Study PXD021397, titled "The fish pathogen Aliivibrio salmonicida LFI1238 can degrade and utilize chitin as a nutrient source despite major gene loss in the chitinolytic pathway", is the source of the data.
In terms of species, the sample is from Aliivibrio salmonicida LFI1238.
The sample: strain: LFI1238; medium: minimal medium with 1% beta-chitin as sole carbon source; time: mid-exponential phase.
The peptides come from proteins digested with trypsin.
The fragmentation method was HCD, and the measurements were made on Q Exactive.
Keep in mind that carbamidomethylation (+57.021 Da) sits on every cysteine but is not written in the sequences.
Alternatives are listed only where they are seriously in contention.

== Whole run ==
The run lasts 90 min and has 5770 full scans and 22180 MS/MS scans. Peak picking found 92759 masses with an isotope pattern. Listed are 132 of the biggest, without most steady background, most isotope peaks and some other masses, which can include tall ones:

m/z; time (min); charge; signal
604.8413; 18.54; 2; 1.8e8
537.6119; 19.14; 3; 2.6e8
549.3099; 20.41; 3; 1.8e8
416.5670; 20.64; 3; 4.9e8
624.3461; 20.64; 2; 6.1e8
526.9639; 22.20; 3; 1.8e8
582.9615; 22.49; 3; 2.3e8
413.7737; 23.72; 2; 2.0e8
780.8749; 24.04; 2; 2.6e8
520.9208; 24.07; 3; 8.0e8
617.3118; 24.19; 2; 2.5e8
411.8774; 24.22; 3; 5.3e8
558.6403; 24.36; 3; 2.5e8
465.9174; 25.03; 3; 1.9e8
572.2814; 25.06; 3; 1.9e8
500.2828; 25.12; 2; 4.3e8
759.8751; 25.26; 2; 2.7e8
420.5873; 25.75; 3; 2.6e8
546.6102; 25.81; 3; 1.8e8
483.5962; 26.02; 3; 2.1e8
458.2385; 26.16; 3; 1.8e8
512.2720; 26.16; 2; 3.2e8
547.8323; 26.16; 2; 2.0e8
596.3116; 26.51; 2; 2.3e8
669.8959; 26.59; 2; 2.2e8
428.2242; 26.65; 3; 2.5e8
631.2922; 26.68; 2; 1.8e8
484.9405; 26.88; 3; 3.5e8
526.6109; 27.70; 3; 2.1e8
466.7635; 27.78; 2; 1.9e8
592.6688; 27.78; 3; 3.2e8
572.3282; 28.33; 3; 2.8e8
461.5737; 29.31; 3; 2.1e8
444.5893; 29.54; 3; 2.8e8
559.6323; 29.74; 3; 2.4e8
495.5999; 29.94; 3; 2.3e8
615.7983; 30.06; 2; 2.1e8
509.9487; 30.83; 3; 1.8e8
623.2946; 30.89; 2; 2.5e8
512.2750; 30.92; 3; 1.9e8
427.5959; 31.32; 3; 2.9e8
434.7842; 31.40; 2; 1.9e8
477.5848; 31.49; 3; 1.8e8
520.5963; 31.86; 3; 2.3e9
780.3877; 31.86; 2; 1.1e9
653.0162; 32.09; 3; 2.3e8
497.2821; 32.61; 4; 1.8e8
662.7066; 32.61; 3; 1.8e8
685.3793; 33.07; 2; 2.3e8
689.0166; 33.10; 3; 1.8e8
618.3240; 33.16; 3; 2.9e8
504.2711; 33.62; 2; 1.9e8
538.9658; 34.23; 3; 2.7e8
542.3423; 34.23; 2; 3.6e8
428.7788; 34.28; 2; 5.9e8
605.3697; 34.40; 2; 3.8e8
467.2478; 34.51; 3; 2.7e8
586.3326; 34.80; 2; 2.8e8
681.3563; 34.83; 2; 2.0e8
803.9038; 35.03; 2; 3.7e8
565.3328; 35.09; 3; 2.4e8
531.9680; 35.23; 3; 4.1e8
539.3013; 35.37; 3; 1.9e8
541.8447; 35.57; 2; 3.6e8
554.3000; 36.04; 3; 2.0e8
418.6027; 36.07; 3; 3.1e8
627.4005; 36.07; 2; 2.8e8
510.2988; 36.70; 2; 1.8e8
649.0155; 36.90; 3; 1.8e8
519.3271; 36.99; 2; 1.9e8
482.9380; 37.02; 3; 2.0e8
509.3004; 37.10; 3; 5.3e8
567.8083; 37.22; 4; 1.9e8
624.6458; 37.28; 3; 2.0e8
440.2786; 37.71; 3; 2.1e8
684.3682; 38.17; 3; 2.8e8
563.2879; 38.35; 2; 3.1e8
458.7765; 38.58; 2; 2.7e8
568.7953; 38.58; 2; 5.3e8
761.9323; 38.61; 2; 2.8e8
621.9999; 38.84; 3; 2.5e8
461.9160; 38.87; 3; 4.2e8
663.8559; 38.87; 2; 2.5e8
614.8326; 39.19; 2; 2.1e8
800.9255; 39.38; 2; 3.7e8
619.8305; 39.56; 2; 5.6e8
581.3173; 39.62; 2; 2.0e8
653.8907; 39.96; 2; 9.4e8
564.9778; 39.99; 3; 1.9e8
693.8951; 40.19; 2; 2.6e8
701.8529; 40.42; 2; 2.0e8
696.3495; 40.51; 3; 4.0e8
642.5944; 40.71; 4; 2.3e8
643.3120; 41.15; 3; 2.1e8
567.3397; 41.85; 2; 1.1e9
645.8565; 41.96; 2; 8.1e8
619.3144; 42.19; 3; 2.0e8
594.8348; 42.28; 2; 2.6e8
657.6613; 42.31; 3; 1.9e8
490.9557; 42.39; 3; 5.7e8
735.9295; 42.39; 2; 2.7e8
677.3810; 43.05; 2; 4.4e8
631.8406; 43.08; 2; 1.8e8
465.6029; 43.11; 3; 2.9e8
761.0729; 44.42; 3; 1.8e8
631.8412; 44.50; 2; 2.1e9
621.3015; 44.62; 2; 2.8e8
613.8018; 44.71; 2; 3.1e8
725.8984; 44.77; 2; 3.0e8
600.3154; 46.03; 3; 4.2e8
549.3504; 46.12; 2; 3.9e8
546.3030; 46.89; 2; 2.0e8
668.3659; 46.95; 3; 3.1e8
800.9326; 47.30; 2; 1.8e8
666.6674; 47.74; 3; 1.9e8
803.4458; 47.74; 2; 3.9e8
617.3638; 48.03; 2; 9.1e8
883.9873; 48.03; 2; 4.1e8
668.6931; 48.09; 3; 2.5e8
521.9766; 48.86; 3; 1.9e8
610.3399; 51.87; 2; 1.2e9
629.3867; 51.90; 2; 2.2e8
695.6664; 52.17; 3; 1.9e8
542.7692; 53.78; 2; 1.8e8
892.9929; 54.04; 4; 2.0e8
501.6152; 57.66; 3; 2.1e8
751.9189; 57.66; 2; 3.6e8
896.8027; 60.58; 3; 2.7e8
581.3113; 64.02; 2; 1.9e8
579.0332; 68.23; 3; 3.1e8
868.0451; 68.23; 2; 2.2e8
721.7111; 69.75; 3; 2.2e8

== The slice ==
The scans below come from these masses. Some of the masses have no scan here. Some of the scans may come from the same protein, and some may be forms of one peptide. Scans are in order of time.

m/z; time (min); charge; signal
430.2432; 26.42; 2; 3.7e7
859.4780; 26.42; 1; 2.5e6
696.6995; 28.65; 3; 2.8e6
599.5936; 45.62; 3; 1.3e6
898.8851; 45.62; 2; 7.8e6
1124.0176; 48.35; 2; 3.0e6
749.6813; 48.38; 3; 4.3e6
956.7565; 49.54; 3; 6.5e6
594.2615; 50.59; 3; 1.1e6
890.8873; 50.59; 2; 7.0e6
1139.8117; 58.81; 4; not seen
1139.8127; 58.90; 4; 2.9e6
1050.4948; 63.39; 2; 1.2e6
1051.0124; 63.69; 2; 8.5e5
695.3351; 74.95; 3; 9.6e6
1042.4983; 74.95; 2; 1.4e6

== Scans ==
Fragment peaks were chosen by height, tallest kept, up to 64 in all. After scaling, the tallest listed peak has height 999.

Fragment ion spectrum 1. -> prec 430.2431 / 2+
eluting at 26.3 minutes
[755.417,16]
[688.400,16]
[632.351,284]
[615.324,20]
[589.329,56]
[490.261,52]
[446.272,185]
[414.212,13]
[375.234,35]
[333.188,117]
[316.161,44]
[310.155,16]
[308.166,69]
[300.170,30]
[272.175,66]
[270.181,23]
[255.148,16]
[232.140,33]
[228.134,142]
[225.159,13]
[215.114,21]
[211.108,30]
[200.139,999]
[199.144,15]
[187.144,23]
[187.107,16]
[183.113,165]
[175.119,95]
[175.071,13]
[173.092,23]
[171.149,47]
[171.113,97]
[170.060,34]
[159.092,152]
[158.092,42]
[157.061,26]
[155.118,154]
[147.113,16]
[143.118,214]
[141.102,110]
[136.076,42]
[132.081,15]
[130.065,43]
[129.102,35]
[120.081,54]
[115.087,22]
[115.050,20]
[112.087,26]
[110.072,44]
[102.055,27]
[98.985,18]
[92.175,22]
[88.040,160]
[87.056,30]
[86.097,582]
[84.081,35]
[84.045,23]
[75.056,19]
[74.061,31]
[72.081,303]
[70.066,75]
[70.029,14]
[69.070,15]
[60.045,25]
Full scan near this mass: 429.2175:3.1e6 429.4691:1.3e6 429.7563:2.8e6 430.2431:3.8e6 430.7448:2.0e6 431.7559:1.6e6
Sequence: NIWITGR
Confidence: firm, 99%
From: Zinc carboxypeptidase (VSAL_II0079, B6EQ65)
Peak labels: 74.061 is T immonium, 86.097 is L/I immonium, 87.056 is a1, 112.087 is R-NH3 immonium, 158.092 is y1-NH3, 159.092 is W immonium, 175.119 is y1, 200.139 is a2, 211.108 is b2-NH3, 215.114 is y2-NH3, 228.134 is b2, 232.140 is y2, 272.175 is int IW-CO, 300.170 is int IW, 308.166 is y5-NH3²⁺, 316.161 is y3-NH3, 333.188 is y3, 414.212 is b3, 446.272 is y4, 615.324 is y5-NH3, 632.351 is y5

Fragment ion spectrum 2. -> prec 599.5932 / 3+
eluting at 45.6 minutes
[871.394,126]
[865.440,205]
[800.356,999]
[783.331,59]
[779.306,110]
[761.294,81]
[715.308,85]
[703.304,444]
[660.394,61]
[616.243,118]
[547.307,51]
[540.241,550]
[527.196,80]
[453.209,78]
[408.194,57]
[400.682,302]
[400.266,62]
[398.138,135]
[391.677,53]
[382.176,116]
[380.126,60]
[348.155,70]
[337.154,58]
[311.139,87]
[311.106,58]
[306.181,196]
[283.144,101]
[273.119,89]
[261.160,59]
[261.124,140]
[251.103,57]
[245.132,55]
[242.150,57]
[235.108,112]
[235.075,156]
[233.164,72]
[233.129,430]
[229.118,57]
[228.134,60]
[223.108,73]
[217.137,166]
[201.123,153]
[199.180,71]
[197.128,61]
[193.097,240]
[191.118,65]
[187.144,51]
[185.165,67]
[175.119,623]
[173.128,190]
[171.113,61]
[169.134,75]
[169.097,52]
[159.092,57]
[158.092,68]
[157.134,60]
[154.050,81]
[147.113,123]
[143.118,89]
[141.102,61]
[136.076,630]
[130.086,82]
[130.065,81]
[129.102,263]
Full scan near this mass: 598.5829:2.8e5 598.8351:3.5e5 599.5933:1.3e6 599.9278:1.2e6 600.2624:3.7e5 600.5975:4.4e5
Sequence: SM[+15.9949]YFAYFAPYSYDR
Confidence: firm, 99%
From: Zinc carboxypeptidase (VSAL_II0079, B6EQ65)
Peak labels: 136.076 is Y immonium, 141.102 is int AP-CO, 158.092 is y1-NH3, 169.097 is int AP, 175.119 is y1, 223.108 is int YS-CO, 233.129 is int PY-CO, 235.075 is b2, 235.108 is int AY, 251.103 is int YS, 261.124 is int PY, 273.119 is y2-NH3, 283.144 is int YF-CO, 311.106 is int M[+15.9949]Y, 311.139 is int YF, 348.155 is int PYS, 380.126 is b3-H2O, 382.176 is int YFA, 391.677 is y6-H2O²⁺, 398.138 is b3, 400.682 is y6²⁺, 453.209 is y3, 527.196 is b4-H2O, 540.241 is y4, 616.243 is b5, 703.304 is y5, 715.308 is b6-CH4SO, 761.294 is b6-H2O, 779.306 is b6, 783.331 is y6-NH3, 800.356 is y6, 871.394 is y7

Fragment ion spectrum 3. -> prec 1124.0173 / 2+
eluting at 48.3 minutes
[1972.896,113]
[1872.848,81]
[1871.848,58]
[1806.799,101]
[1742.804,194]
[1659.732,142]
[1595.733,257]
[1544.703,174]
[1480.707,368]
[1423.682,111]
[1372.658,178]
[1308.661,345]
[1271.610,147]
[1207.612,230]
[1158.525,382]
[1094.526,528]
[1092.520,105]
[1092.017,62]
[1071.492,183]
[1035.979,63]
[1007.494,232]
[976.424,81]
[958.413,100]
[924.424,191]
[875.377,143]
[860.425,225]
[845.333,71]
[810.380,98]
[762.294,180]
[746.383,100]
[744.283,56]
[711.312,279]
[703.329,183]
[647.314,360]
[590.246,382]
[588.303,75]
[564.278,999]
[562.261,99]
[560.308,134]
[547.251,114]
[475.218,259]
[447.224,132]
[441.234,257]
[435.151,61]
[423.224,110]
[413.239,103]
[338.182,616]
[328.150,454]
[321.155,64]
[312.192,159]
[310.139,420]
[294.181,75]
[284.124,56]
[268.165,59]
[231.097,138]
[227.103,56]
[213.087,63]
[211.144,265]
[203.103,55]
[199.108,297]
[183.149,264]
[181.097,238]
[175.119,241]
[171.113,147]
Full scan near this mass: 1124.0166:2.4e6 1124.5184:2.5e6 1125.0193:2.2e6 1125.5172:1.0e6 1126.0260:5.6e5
Sequence: IPTEFDGDTLSFNVM[+15.9949]PEYR
Confidence: firm, 99%
From: Zinc carboxypeptidase (VSAL_II0079, B6EQ65)
Peak labels: 171.113 is int PT-CO, 175.119 is y1, 181.097 is int PT-H2O, 183.149 is a2, 199.108 is int PT, 203.103 is int TE-CO, 211.144 is b2, 213.087 is int TE-H2O, 227.103 is int PE, 231.097 is int TE, 294.181 is b3-H2O, 310.139 is int PTE-H2O, 312.192 is b3, 321.155 is y2-NH3, 328.150 is int PTE, 338.182 is y2, 413.239 is a4, 423.224 is b4-H2O, 435.151 is int FDGD, 441.234 is b4, 475.218 is int PTEF, 547.251 is y4-NH3, 560.308 is a5, 564.278 is y4, 588.303 is b5, 590.246 is int PTEFD, 647.314 is y5-CH4SO, 703.329 is b6, 711.312 is y5, 746.383 is y6-CH4SO, 810.380 is y6, 860.425 is y7-CH4SO, 875.377 is b8, 924.424 is y7, 958.413 is b9-H2O, 976.424 is b9, 1007.494 is y8-CH4SO, 1071.492 is y8, 1092.017 is p-CH4SO²⁺, 1092.520 is p-CH4SO²⁺ isotope, 1094.526 is y9-CH4SO, 1158.525 is y9, 1207.612 is y10-CH4SO, 1271.610 is y10, 1308.661 is y11-CH4SO, 1372.658 is y11, 1423.682 is y12-CH4SO, 1480.707 is y13-CH4SO, 1544.703 is y13, 1595.733 is y14-CH4SO, 1659.732 is y14, 1742.804 is y15-CH4SO, 1806.799 is y15, 1871.848 is y16-CH4SO, 1872.848 is y16-CH4SO isotope, 1972.896 is y17-CH4SO

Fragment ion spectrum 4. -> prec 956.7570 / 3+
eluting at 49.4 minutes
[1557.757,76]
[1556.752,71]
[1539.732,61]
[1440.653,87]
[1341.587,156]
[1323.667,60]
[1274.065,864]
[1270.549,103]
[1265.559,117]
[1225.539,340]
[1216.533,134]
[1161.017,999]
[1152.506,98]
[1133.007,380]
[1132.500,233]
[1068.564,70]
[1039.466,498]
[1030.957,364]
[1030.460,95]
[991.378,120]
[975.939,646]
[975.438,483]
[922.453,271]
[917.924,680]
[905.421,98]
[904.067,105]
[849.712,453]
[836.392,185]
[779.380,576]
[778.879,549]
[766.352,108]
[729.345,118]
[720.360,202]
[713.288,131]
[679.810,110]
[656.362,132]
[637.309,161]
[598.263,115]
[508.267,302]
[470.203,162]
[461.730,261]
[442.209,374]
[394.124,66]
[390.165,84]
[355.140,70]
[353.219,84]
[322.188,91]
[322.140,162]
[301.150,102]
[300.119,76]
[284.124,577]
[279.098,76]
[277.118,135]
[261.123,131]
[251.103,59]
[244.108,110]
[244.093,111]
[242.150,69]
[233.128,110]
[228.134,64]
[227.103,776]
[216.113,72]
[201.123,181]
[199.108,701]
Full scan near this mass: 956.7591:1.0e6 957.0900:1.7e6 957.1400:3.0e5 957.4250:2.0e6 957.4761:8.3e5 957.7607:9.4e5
Sequence: SAYPEGWQDYDVVASYDREEWFR
Confidence: firm, 99%
From: Zinc carboxypeptidase (VSAL_II0079, B6EQ65)
Peak labels: 199.108 is int PE-CO, 216.113 is int GW-CO, 227.103 is int PE, 233.128 is int YP-CO, 244.093 is int QD, 244.108 is int GW, 251.103 is int SY, 261.123 is int YP, 279.098 is int DY, 284.124 is int PEG, 322.140 is b3, 322.188 is y2, 390.165 is int YPE, 394.124 is int DYD, 461.730 is y6²⁺, 470.203 is int PEGW, 508.267 is y3, 598.263 is int PEGWQ, 637.309 is y4, 679.810 is y10²⁺, 713.288 is int PEGWQD, 729.345 is y11²⁺, 766.352 is y5, 778.879 is y12²⁺, 779.380 is y12²⁺ isotope, 836.392 is y13²⁺, 849.712 is y20³⁺, 904.067 is y21³⁺, 905.421 is y6-NH3, 917.924 is y14²⁺, 922.453 is y6, 975.438 is y15²⁺, 975.939 is y15²⁺ isotope, 1030.460 is y16-H2O²⁺, 1030.957 is y16-NH3²⁺, 1039.466 is y16²⁺, 1132.500 is y17²⁺, 1133.007 is y17²⁺ isotope, 1152.506 is y18-NH3²⁺, 1161.017 is y18²⁺, 1216.533 is y19-H2O²⁺, 1225.539 is y19²⁺, 1265.559 is y20-NH3²⁺, 1270.549 is y9-NH3, 1341.587 is y10-NH3, 1440.653 is y11-NH3, 1539.732 is y12-NH3, 1556.752 is y12, 1557.757 is y12 isotope

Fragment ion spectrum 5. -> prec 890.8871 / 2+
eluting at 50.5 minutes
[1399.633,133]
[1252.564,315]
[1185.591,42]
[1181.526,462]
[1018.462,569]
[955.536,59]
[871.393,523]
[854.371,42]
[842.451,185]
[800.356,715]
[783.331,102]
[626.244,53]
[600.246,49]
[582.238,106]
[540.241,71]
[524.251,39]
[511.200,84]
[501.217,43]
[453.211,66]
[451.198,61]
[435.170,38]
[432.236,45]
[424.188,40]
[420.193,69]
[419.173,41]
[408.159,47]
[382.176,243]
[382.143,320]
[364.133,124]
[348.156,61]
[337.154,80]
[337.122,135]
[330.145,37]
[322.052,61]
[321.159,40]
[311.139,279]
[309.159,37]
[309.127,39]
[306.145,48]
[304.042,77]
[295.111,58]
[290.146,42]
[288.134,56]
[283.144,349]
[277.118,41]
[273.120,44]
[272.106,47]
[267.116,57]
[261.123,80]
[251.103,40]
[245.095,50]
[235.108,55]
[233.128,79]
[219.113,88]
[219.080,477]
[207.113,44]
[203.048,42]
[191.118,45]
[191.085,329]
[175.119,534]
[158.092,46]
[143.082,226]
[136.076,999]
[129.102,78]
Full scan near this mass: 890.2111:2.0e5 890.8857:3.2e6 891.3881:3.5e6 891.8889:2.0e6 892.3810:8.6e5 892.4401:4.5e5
Relative to scan 2, the neutral mass is about 16.00 Da lighter. Recurring here: scan 2's y1, y3, y4, y6 and y7. Shifted by that mass: that scan's b2 to 219.080, b3 to 382.143, b5 to 600.246.
Sequence: SMYFAYFAPYSYDR
Confidence: firm, 99%
From: Zinc carboxypeptidase (VSAL_II0079, B6EQ65)
Peak labels: 136.076 is Y immonium, 158.092 is y1-NH3, 175.119 is y1, 191.085 is a2, 191.118 is int FA-CO, 207.113 is int AY-CO, 219.080 is b2, 219.113 is int FA, 233.128 is int PY-CO, 235.108 is int AY, 251.103 is int YS, 261.123 is int PY, 267.116 is int MY-CO, 273.120 is y2-NH3, 283.144 is int YF-CO, 290.146 is y2, 295.111 is int MY, 311.139 is int YF, 330.145 is int PYS-H2O, 348.156 is int PYS, 364.133 is b3-H2O, 382.143 is b3, 382.176 is int YFA, 453.211 is y3, 501.217 is y8-NH3²⁺, 511.200 is b4-H2O, 540.241 is y4, 582.238 is b5-H2O, 600.246 is b5, 626.244 is int PYSYD, 783.331 is y6-NH3, 800.356 is y6, 854.371 is y7-NH3, 871.393 is y7, 1018.462 is y8, 1181.526 is y9, 1252.564 is y10, 1399.633 is y11

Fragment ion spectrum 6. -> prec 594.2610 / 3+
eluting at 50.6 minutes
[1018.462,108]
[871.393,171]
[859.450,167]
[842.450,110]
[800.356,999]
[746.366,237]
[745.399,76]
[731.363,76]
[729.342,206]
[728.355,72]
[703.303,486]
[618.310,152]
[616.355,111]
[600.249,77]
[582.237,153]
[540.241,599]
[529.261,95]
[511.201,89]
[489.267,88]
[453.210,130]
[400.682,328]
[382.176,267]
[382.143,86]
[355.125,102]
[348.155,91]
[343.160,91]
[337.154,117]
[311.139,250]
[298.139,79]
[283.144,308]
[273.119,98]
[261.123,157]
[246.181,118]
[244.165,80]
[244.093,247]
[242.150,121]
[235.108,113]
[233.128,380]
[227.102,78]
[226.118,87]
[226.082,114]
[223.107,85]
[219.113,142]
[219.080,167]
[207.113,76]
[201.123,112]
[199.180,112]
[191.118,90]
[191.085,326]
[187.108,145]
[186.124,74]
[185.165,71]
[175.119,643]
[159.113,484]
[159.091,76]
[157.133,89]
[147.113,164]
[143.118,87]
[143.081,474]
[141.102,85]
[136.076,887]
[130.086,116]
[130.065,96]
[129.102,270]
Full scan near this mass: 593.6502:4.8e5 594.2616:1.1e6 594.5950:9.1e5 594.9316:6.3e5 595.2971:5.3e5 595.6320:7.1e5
The same neutral mass as scan 5, in a different charge state and at about the same time. Shared peaks include scan 5's b3, b5, y1, y3, y4, y6, y7 and y8.
Sequence: SMYFAYFAPYSYDR
Confidence: firm, 99%
From: Zinc carboxypeptidase (VSAL_II0079, B6EQ65)
Peak labels: 136.076 is Y immonium, 175.119 is y1, 191.085 is a2, 191.118 is int FA-CO, 207.113 is int AY-CO, 219.080 is b2, 219.113 is int FA, 233.128 is int PY-CO, 235.108 is int AY, 261.123 is int PY, 273.119 is y2-NH3, 283.144 is int YF-CO, 311.139 is int YF, 348.155 is int PYS, 382.143 is b3, 382.176 is int YFA, 400.682 is y6²⁺, 453.210 is y3, 511.201 is b4-H2O, 540.241 is y4, 582.237 is b5-H2O, 600.249 is b5, 703.303 is y5, 800.356 is y6, 871.393 is y7, 1018.462 is y8

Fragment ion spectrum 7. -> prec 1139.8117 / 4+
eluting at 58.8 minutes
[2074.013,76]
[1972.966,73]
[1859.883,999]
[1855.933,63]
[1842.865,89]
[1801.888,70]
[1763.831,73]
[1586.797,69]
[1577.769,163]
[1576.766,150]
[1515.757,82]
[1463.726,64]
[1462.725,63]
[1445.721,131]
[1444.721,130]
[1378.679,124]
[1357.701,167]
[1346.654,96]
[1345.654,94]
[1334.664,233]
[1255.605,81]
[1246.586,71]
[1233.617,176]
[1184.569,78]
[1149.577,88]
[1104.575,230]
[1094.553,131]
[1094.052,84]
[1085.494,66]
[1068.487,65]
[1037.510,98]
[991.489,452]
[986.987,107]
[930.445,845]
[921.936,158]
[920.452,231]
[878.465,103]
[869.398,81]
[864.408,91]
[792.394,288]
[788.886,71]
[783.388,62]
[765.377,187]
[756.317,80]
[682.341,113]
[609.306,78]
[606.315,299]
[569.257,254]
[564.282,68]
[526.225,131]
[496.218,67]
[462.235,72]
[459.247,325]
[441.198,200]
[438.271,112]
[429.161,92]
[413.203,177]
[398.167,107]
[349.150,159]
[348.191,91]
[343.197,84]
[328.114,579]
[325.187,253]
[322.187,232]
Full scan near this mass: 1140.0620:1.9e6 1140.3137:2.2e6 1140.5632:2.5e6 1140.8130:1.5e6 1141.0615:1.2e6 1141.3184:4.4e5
Sequence: IFSNFESGNIHVVAANTPDDIQLTIPADNQTEIAQWFHFR
Confidence: firm, 99%
From: Zinc carboxypeptidase (VSAL_II0079, B6EQ65)
Peak labels: 322.187 is y2, 325.187 is int QLT-H2O, 328.114 is int PDD, 343.197 is int QLT, 348.191 is b3, 349.150 is int FSN, 398.167 is int PADN, 429.161 is int TPDD, 441.198 is int PDDI, 459.247 is y3, 462.235 is b4, 496.218 is int FSNF, 526.225 is int PADNQ, 569.257 is int PDDIQ, 606.315 is y4, 609.306 is b5, 682.341 is int PDDIQL, 788.886 is y12²⁺, 792.394 is y5, 920.452 is y6, 921.936 is y15-NH3²⁺, 930.445 is y15²⁺, 986.987 is y16²⁺, 991.489 is y7, 1037.510 is y17²⁺, 1094.052 is y18²⁺, 1094.553 is y18²⁺ isotope, 1104.575 is y8, 1149.577 is y19-NH3²⁺, 1233.617 is y9, 1246.586 is b11, 1334.664 is y10, 1345.654 is b12, 1346.654 is b12 isotope, 1444.721 is b13, 1445.721 is b13 isotope, 1462.725 is y11, 1463.726 is y11 isotope, 1515.757 is b14, 1576.766 is y12, 1577.769 is y12 isotope, 1586.797 is b15, 1801.888 is b17, 1842.865 is y15-NH3, 1859.883 is y15, 1972.966 is y16, 2074.013 is y17

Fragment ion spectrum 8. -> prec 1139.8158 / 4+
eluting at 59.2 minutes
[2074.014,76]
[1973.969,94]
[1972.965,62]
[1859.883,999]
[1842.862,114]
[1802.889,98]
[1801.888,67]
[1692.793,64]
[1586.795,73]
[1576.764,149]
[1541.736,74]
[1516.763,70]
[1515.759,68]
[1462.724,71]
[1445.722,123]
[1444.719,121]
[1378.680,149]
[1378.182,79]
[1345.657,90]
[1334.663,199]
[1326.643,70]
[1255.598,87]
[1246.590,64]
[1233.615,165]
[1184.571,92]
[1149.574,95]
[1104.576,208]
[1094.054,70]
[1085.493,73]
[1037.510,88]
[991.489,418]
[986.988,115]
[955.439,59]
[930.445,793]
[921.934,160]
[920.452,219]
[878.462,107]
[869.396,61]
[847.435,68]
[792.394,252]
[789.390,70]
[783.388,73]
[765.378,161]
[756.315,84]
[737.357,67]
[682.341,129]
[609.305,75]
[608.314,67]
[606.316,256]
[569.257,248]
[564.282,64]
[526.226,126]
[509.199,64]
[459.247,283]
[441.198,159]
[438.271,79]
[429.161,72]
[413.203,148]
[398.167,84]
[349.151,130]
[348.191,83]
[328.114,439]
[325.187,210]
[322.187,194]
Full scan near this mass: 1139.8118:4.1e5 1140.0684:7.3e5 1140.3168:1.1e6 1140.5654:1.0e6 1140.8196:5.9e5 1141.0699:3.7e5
Same precursor as scan 7 and at about the same time. The peaks in common include scan 7's y12, y15, y15²⁺, y16, y16²⁺, y17, y17²⁺ and y18²⁺.
Sequence: IFSNFESGNIHVVAANTPDDIQLTIPADNQTEIAQWFHFR
Confidence: firm, 99%
From: Zinc carboxypeptidase (VSAL_II0079, B6EQ65)
Peak labels: 322.187 is y2, 328.114 is int PDD, 348.191 is b3, 349.151 is int FSN, 398.167 is int PADN, 429.161 is int TPDD, 441.198 is int PDDI, 459.247 is y3, 526.226 is int PADNQ, 569.257 is int PDDIQ, 606.316 is y4, 609.305 is b5, 682.341 is int PDDIQL, 792.394 is y5, 920.452 is y6, 921.934 is y15-NH3²⁺, 930.445 is y15²⁺, 986.988 is y16²⁺, 991.489 is y7, 1037.510 is y17²⁺, 1094.054 is y18²⁺, 1104.576 is y8, 1149.574 is y19-NH3²⁺, 1233.615 is y9, 1246.590 is b11, 1334.663 is y10, 1345.657 is b12, 1378.182 is y23²⁺, 1378.680 is y23²⁺ isotope, 1444.719 is b13, 1445.722 is b13 isotope, 1462.724 is y11, 1515.759 is b14, 1516.763 is b14 isotope, 1576.764 is y12, 1586.795 is b15, 1801.888 is b17, 1802.889 is b17 isotope, 1842.862 is y15-NH3, 1859.883 is y15, 1972.965 is y16, 1973.969 is y16 isotope, 2074.014 is y17

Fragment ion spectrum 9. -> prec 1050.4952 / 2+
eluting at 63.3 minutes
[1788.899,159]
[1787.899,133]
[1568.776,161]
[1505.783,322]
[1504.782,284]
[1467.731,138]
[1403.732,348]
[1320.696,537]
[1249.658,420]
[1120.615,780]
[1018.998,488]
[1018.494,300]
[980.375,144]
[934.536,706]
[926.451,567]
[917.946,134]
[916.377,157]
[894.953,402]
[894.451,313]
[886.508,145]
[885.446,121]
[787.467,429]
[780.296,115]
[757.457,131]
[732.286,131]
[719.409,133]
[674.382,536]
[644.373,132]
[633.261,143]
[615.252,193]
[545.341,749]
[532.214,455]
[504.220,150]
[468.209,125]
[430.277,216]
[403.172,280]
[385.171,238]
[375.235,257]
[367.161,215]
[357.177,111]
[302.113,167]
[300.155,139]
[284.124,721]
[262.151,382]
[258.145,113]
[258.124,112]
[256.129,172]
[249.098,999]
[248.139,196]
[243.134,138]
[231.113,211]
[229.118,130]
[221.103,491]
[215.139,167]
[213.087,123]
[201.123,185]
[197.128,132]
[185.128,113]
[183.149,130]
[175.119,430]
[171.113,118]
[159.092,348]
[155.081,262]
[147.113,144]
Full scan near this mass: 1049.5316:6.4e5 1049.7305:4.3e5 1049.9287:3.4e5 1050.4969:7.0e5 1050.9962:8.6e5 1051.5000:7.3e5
Sequence: [-17.0265]-QHPGETM[+15.9949]AEWFIEGLLSR
Confidence: firm, 99%
From: Zinc carboxypeptidase (VSAL_II0079, B6EQ65)
Peak labels: 155.081 is int PG, 159.092 is W immonium, 171.113 is int GL, 175.119 is y1, 201.123 is int LS, 215.139 is int IE-CO, 221.103 is a2, 243.134 is int IE, 249.098 is b2, 262.151 is y2, 284.124 is int PGE, 300.155 is int IEG, 375.235 is y3, 385.171 is int PGET, 403.172 is b4, 504.220 is a5, 532.214 is b5, 545.341 is y5, 615.252 is b6-H2O, 633.261 is b6, 674.382 is y6, 780.296 is b7, 787.467 is y7, 894.451 is y16-CH4SO²⁺, 894.953 is y16-CH4SO²⁺ isotope, 916.377 is b9-CH4SO, 917.946 is y16-NH3²⁺, 926.451 is y16²⁺, 934.536 is y8, 980.375 is b9, 1018.494 is p-CH4SO²⁺, 1018.998 is p-CH4SO²⁺ isotope, 1120.615 is y9, 1249.658 is y10, 1320.696 is y11, 1403.732 is y12-CH4SO, 1467.731 is y12, 1504.782 is y13-CH4SO, 1505.783 is y13-CH4SO isotope, 1568.776 is y13, 1787.899 is y16-CH4SO, 1788.899 is y16-CH4SO isotope

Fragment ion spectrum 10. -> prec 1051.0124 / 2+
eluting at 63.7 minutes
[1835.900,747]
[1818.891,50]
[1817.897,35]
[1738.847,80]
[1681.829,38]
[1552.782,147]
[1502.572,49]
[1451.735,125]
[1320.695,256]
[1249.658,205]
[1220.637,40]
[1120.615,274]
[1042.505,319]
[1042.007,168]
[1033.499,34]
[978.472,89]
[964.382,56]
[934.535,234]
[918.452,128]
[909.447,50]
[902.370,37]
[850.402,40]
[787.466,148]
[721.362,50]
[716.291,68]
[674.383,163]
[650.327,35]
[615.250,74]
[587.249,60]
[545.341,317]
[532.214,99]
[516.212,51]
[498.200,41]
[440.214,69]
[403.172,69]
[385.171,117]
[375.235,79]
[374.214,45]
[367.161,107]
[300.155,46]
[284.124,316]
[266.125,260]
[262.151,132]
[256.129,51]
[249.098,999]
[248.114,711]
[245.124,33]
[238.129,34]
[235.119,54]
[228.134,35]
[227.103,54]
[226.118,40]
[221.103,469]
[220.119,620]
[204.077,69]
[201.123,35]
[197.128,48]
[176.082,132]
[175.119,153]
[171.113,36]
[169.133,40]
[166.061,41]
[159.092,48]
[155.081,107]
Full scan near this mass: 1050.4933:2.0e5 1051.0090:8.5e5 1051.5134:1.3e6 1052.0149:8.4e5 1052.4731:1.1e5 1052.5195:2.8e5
Against scan 9, the neutral mass is about 1.03 Da heavier. Recurring here: scan 9's y3, y5, y6, y7, y8, y9, y10 and y11.
Sequence: QHPGETMAEWFIEGLLSR
Confidence: firm, 99%
From: Zinc carboxypeptidase (VSAL_II0079, B6EQ65)
Peak labels: 155.081 is int PG, 159.092 is W immonium, 171.113 is int GL, 175.119 is y1, 201.123 is int LS, 235.119 is int HP, 238.129 is a2, 245.124 is y2-NH3, 248.114 is b2-H2O, 249.098 is b2-NH3, 262.151 is y2, 266.125 is b2, 284.124 is int PGE, 300.155 is int IEG, 375.235 is y3, 385.171 is int PGET, 403.172 is b4-NH3, 516.212 is int PGETM, 532.214 is b5-NH3, 545.341 is y5, 587.249 is int PGETMA, 674.383 is y6, 787.466 is y7, 909.447 is y16-H2O²⁺, 918.452 is y16²⁺, 934.535 is y8, 964.382 is b9-NH3, 978.472 is y17-NH3²⁺, 1042.007 is p-H2O²⁺, 1042.505 is p-NH3²⁺, 1120.615 is y9, 1249.658 is y10, 1320.695 is y11, 1451.735 is y12, 1552.782 is y13, 1681.829 is y14, 1738.847 is y15, 1817.897 is y16-H2O, 1818.891 is y16-H2O isotope, 1835.900 is y16

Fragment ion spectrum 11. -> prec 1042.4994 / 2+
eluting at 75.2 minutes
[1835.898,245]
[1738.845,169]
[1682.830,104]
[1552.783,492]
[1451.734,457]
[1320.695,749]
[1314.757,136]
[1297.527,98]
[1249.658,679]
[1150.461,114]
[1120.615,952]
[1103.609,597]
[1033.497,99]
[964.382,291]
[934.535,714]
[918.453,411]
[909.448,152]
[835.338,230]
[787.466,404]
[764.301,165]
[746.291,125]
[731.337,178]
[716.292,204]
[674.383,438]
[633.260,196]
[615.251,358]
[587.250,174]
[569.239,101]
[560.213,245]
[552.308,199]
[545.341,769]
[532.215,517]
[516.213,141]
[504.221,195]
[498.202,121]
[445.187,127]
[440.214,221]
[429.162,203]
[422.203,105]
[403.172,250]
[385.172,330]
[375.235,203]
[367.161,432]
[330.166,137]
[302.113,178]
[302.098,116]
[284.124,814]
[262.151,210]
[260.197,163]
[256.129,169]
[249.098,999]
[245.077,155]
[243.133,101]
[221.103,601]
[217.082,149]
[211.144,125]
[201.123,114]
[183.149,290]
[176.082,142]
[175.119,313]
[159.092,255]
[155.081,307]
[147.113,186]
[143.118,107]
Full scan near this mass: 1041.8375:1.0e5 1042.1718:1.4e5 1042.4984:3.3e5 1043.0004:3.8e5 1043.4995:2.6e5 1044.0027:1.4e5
Relative to scan 9, this peptide measures about 15.99 Da lighter. Shared peaks include scan 9's y3, y5, y6, y7, y8, y9, y10 and y11. Moved by the same mass, divided by the ion's charge: scan 9's b7 to 764.301, b9 to 964.382, y12 to 1451.734, y13 to 1552.783, y16²⁺ to 918.453.
Sequence: [-17.0265]-QHPGETMAEWFIEGLLSR
Confidence: firm, 99%
From: Zinc carboxypeptidase (VSAL_II0079, B6EQ65)
Peak labels: 155.081 is int PG, 159.092 is W immonium, 175.119 is y1, 201.123 is int LS, 221.103 is a2, 243.133 is int IE, 249.098 is b2, 262.151 is y2, 284.124 is int PGE, 375.235 is y3, 385.172 is int PGET, 403.172 is b4, 504.221 is a5, 516.213 is int PGETM, 532.215 is b5, 545.341 is y5, 587.250 is int PGETMA, 615.251 is b6-H2O, 633.260 is b6, 674.383 is y6, 746.291 is b7-H2O, 764.301 is b7, 787.466 is y7, 835.338 is b8, 909.448 is y16-H2O²⁺, 918.453 is y16²⁺, 934.535 is y8, 964.382 is b9, 1033.497 is p-H2O²⁺, 1120.615 is y9, 1150.461 is b10, 1249.658 is y10, 1297.527 is b11, 1320.695 is y11, 1451.734 is y12, 1552.783 is y13, 1738.845 is y15, 1835.898 is y16

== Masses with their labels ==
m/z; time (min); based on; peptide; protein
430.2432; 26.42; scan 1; NIWITGR; Zinc carboxypeptidase (B6EQ65)
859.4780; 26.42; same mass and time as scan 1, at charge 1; NIWITGR; Zinc carboxypeptidase (B6EQ65)
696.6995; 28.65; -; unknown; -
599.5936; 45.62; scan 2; SM[+15.9949]YFAYFAPYSYDR; Zinc carboxypeptidase (B6EQ65)
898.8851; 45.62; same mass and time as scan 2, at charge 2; SM[+15.9949]YFAYFAPYSYDR; Zinc carboxypeptidase (B6EQ65)
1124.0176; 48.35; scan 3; IPTEFDGDTLSFNVM[+15.9949]PEYR; Zinc carboxypeptidase (B6EQ65)
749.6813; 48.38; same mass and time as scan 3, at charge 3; IPTEFDGDTLSFNVM[+15.9949]PEYR; Zinc carboxypeptidase (B6EQ65)
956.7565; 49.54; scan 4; SAYPEGWQDYDVVASYDREEWFR; Zinc carboxypeptidase (B6EQ65)
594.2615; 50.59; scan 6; SMYFAYFAPYSYDR; Zinc carboxypeptidase (B6EQ65)
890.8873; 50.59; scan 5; SMYFAYFAPYSYDR; Zinc carboxypeptidase (B6EQ65)
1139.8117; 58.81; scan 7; IFSNFESGNIHVVAANTPDDIQLTIPADNQTEIAQWFHFR; Zinc carboxypeptidase (B6EQ65)
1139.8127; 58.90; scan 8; IFSNFESGNIHVVAANTPDDIQLTIPADNQTEIAQWFHFR; Zinc carboxypeptidase (B6EQ65)
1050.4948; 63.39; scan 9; [-17.0265]-QHPGETM[+15.9949]AEWFIEGLLSR; Zinc carboxypeptidase (B6EQ65)
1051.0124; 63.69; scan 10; QHPGETMAEWFIEGLLSR; Zinc carboxypeptidase (B6EQ65)
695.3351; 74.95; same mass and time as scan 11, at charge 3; [-17.0265]-QHPGETMAEWFIEGLLSR; Zinc carboxypeptidase (B6EQ65)
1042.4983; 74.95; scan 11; [-17.0265]-QHPGETMAEWFIEGLLSR; Zinc carboxypeptidase (B6EQ65)

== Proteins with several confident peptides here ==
- Scans 1, 2, 3, 4, 5, 6, 7, 8, 9, 10 and 11: 6 peptides of Zinc carboxypeptidase (VSAL_II0079, B6EQ65). These scans cover residues 3-42, 61-116 and 158-182 of its 374 residues.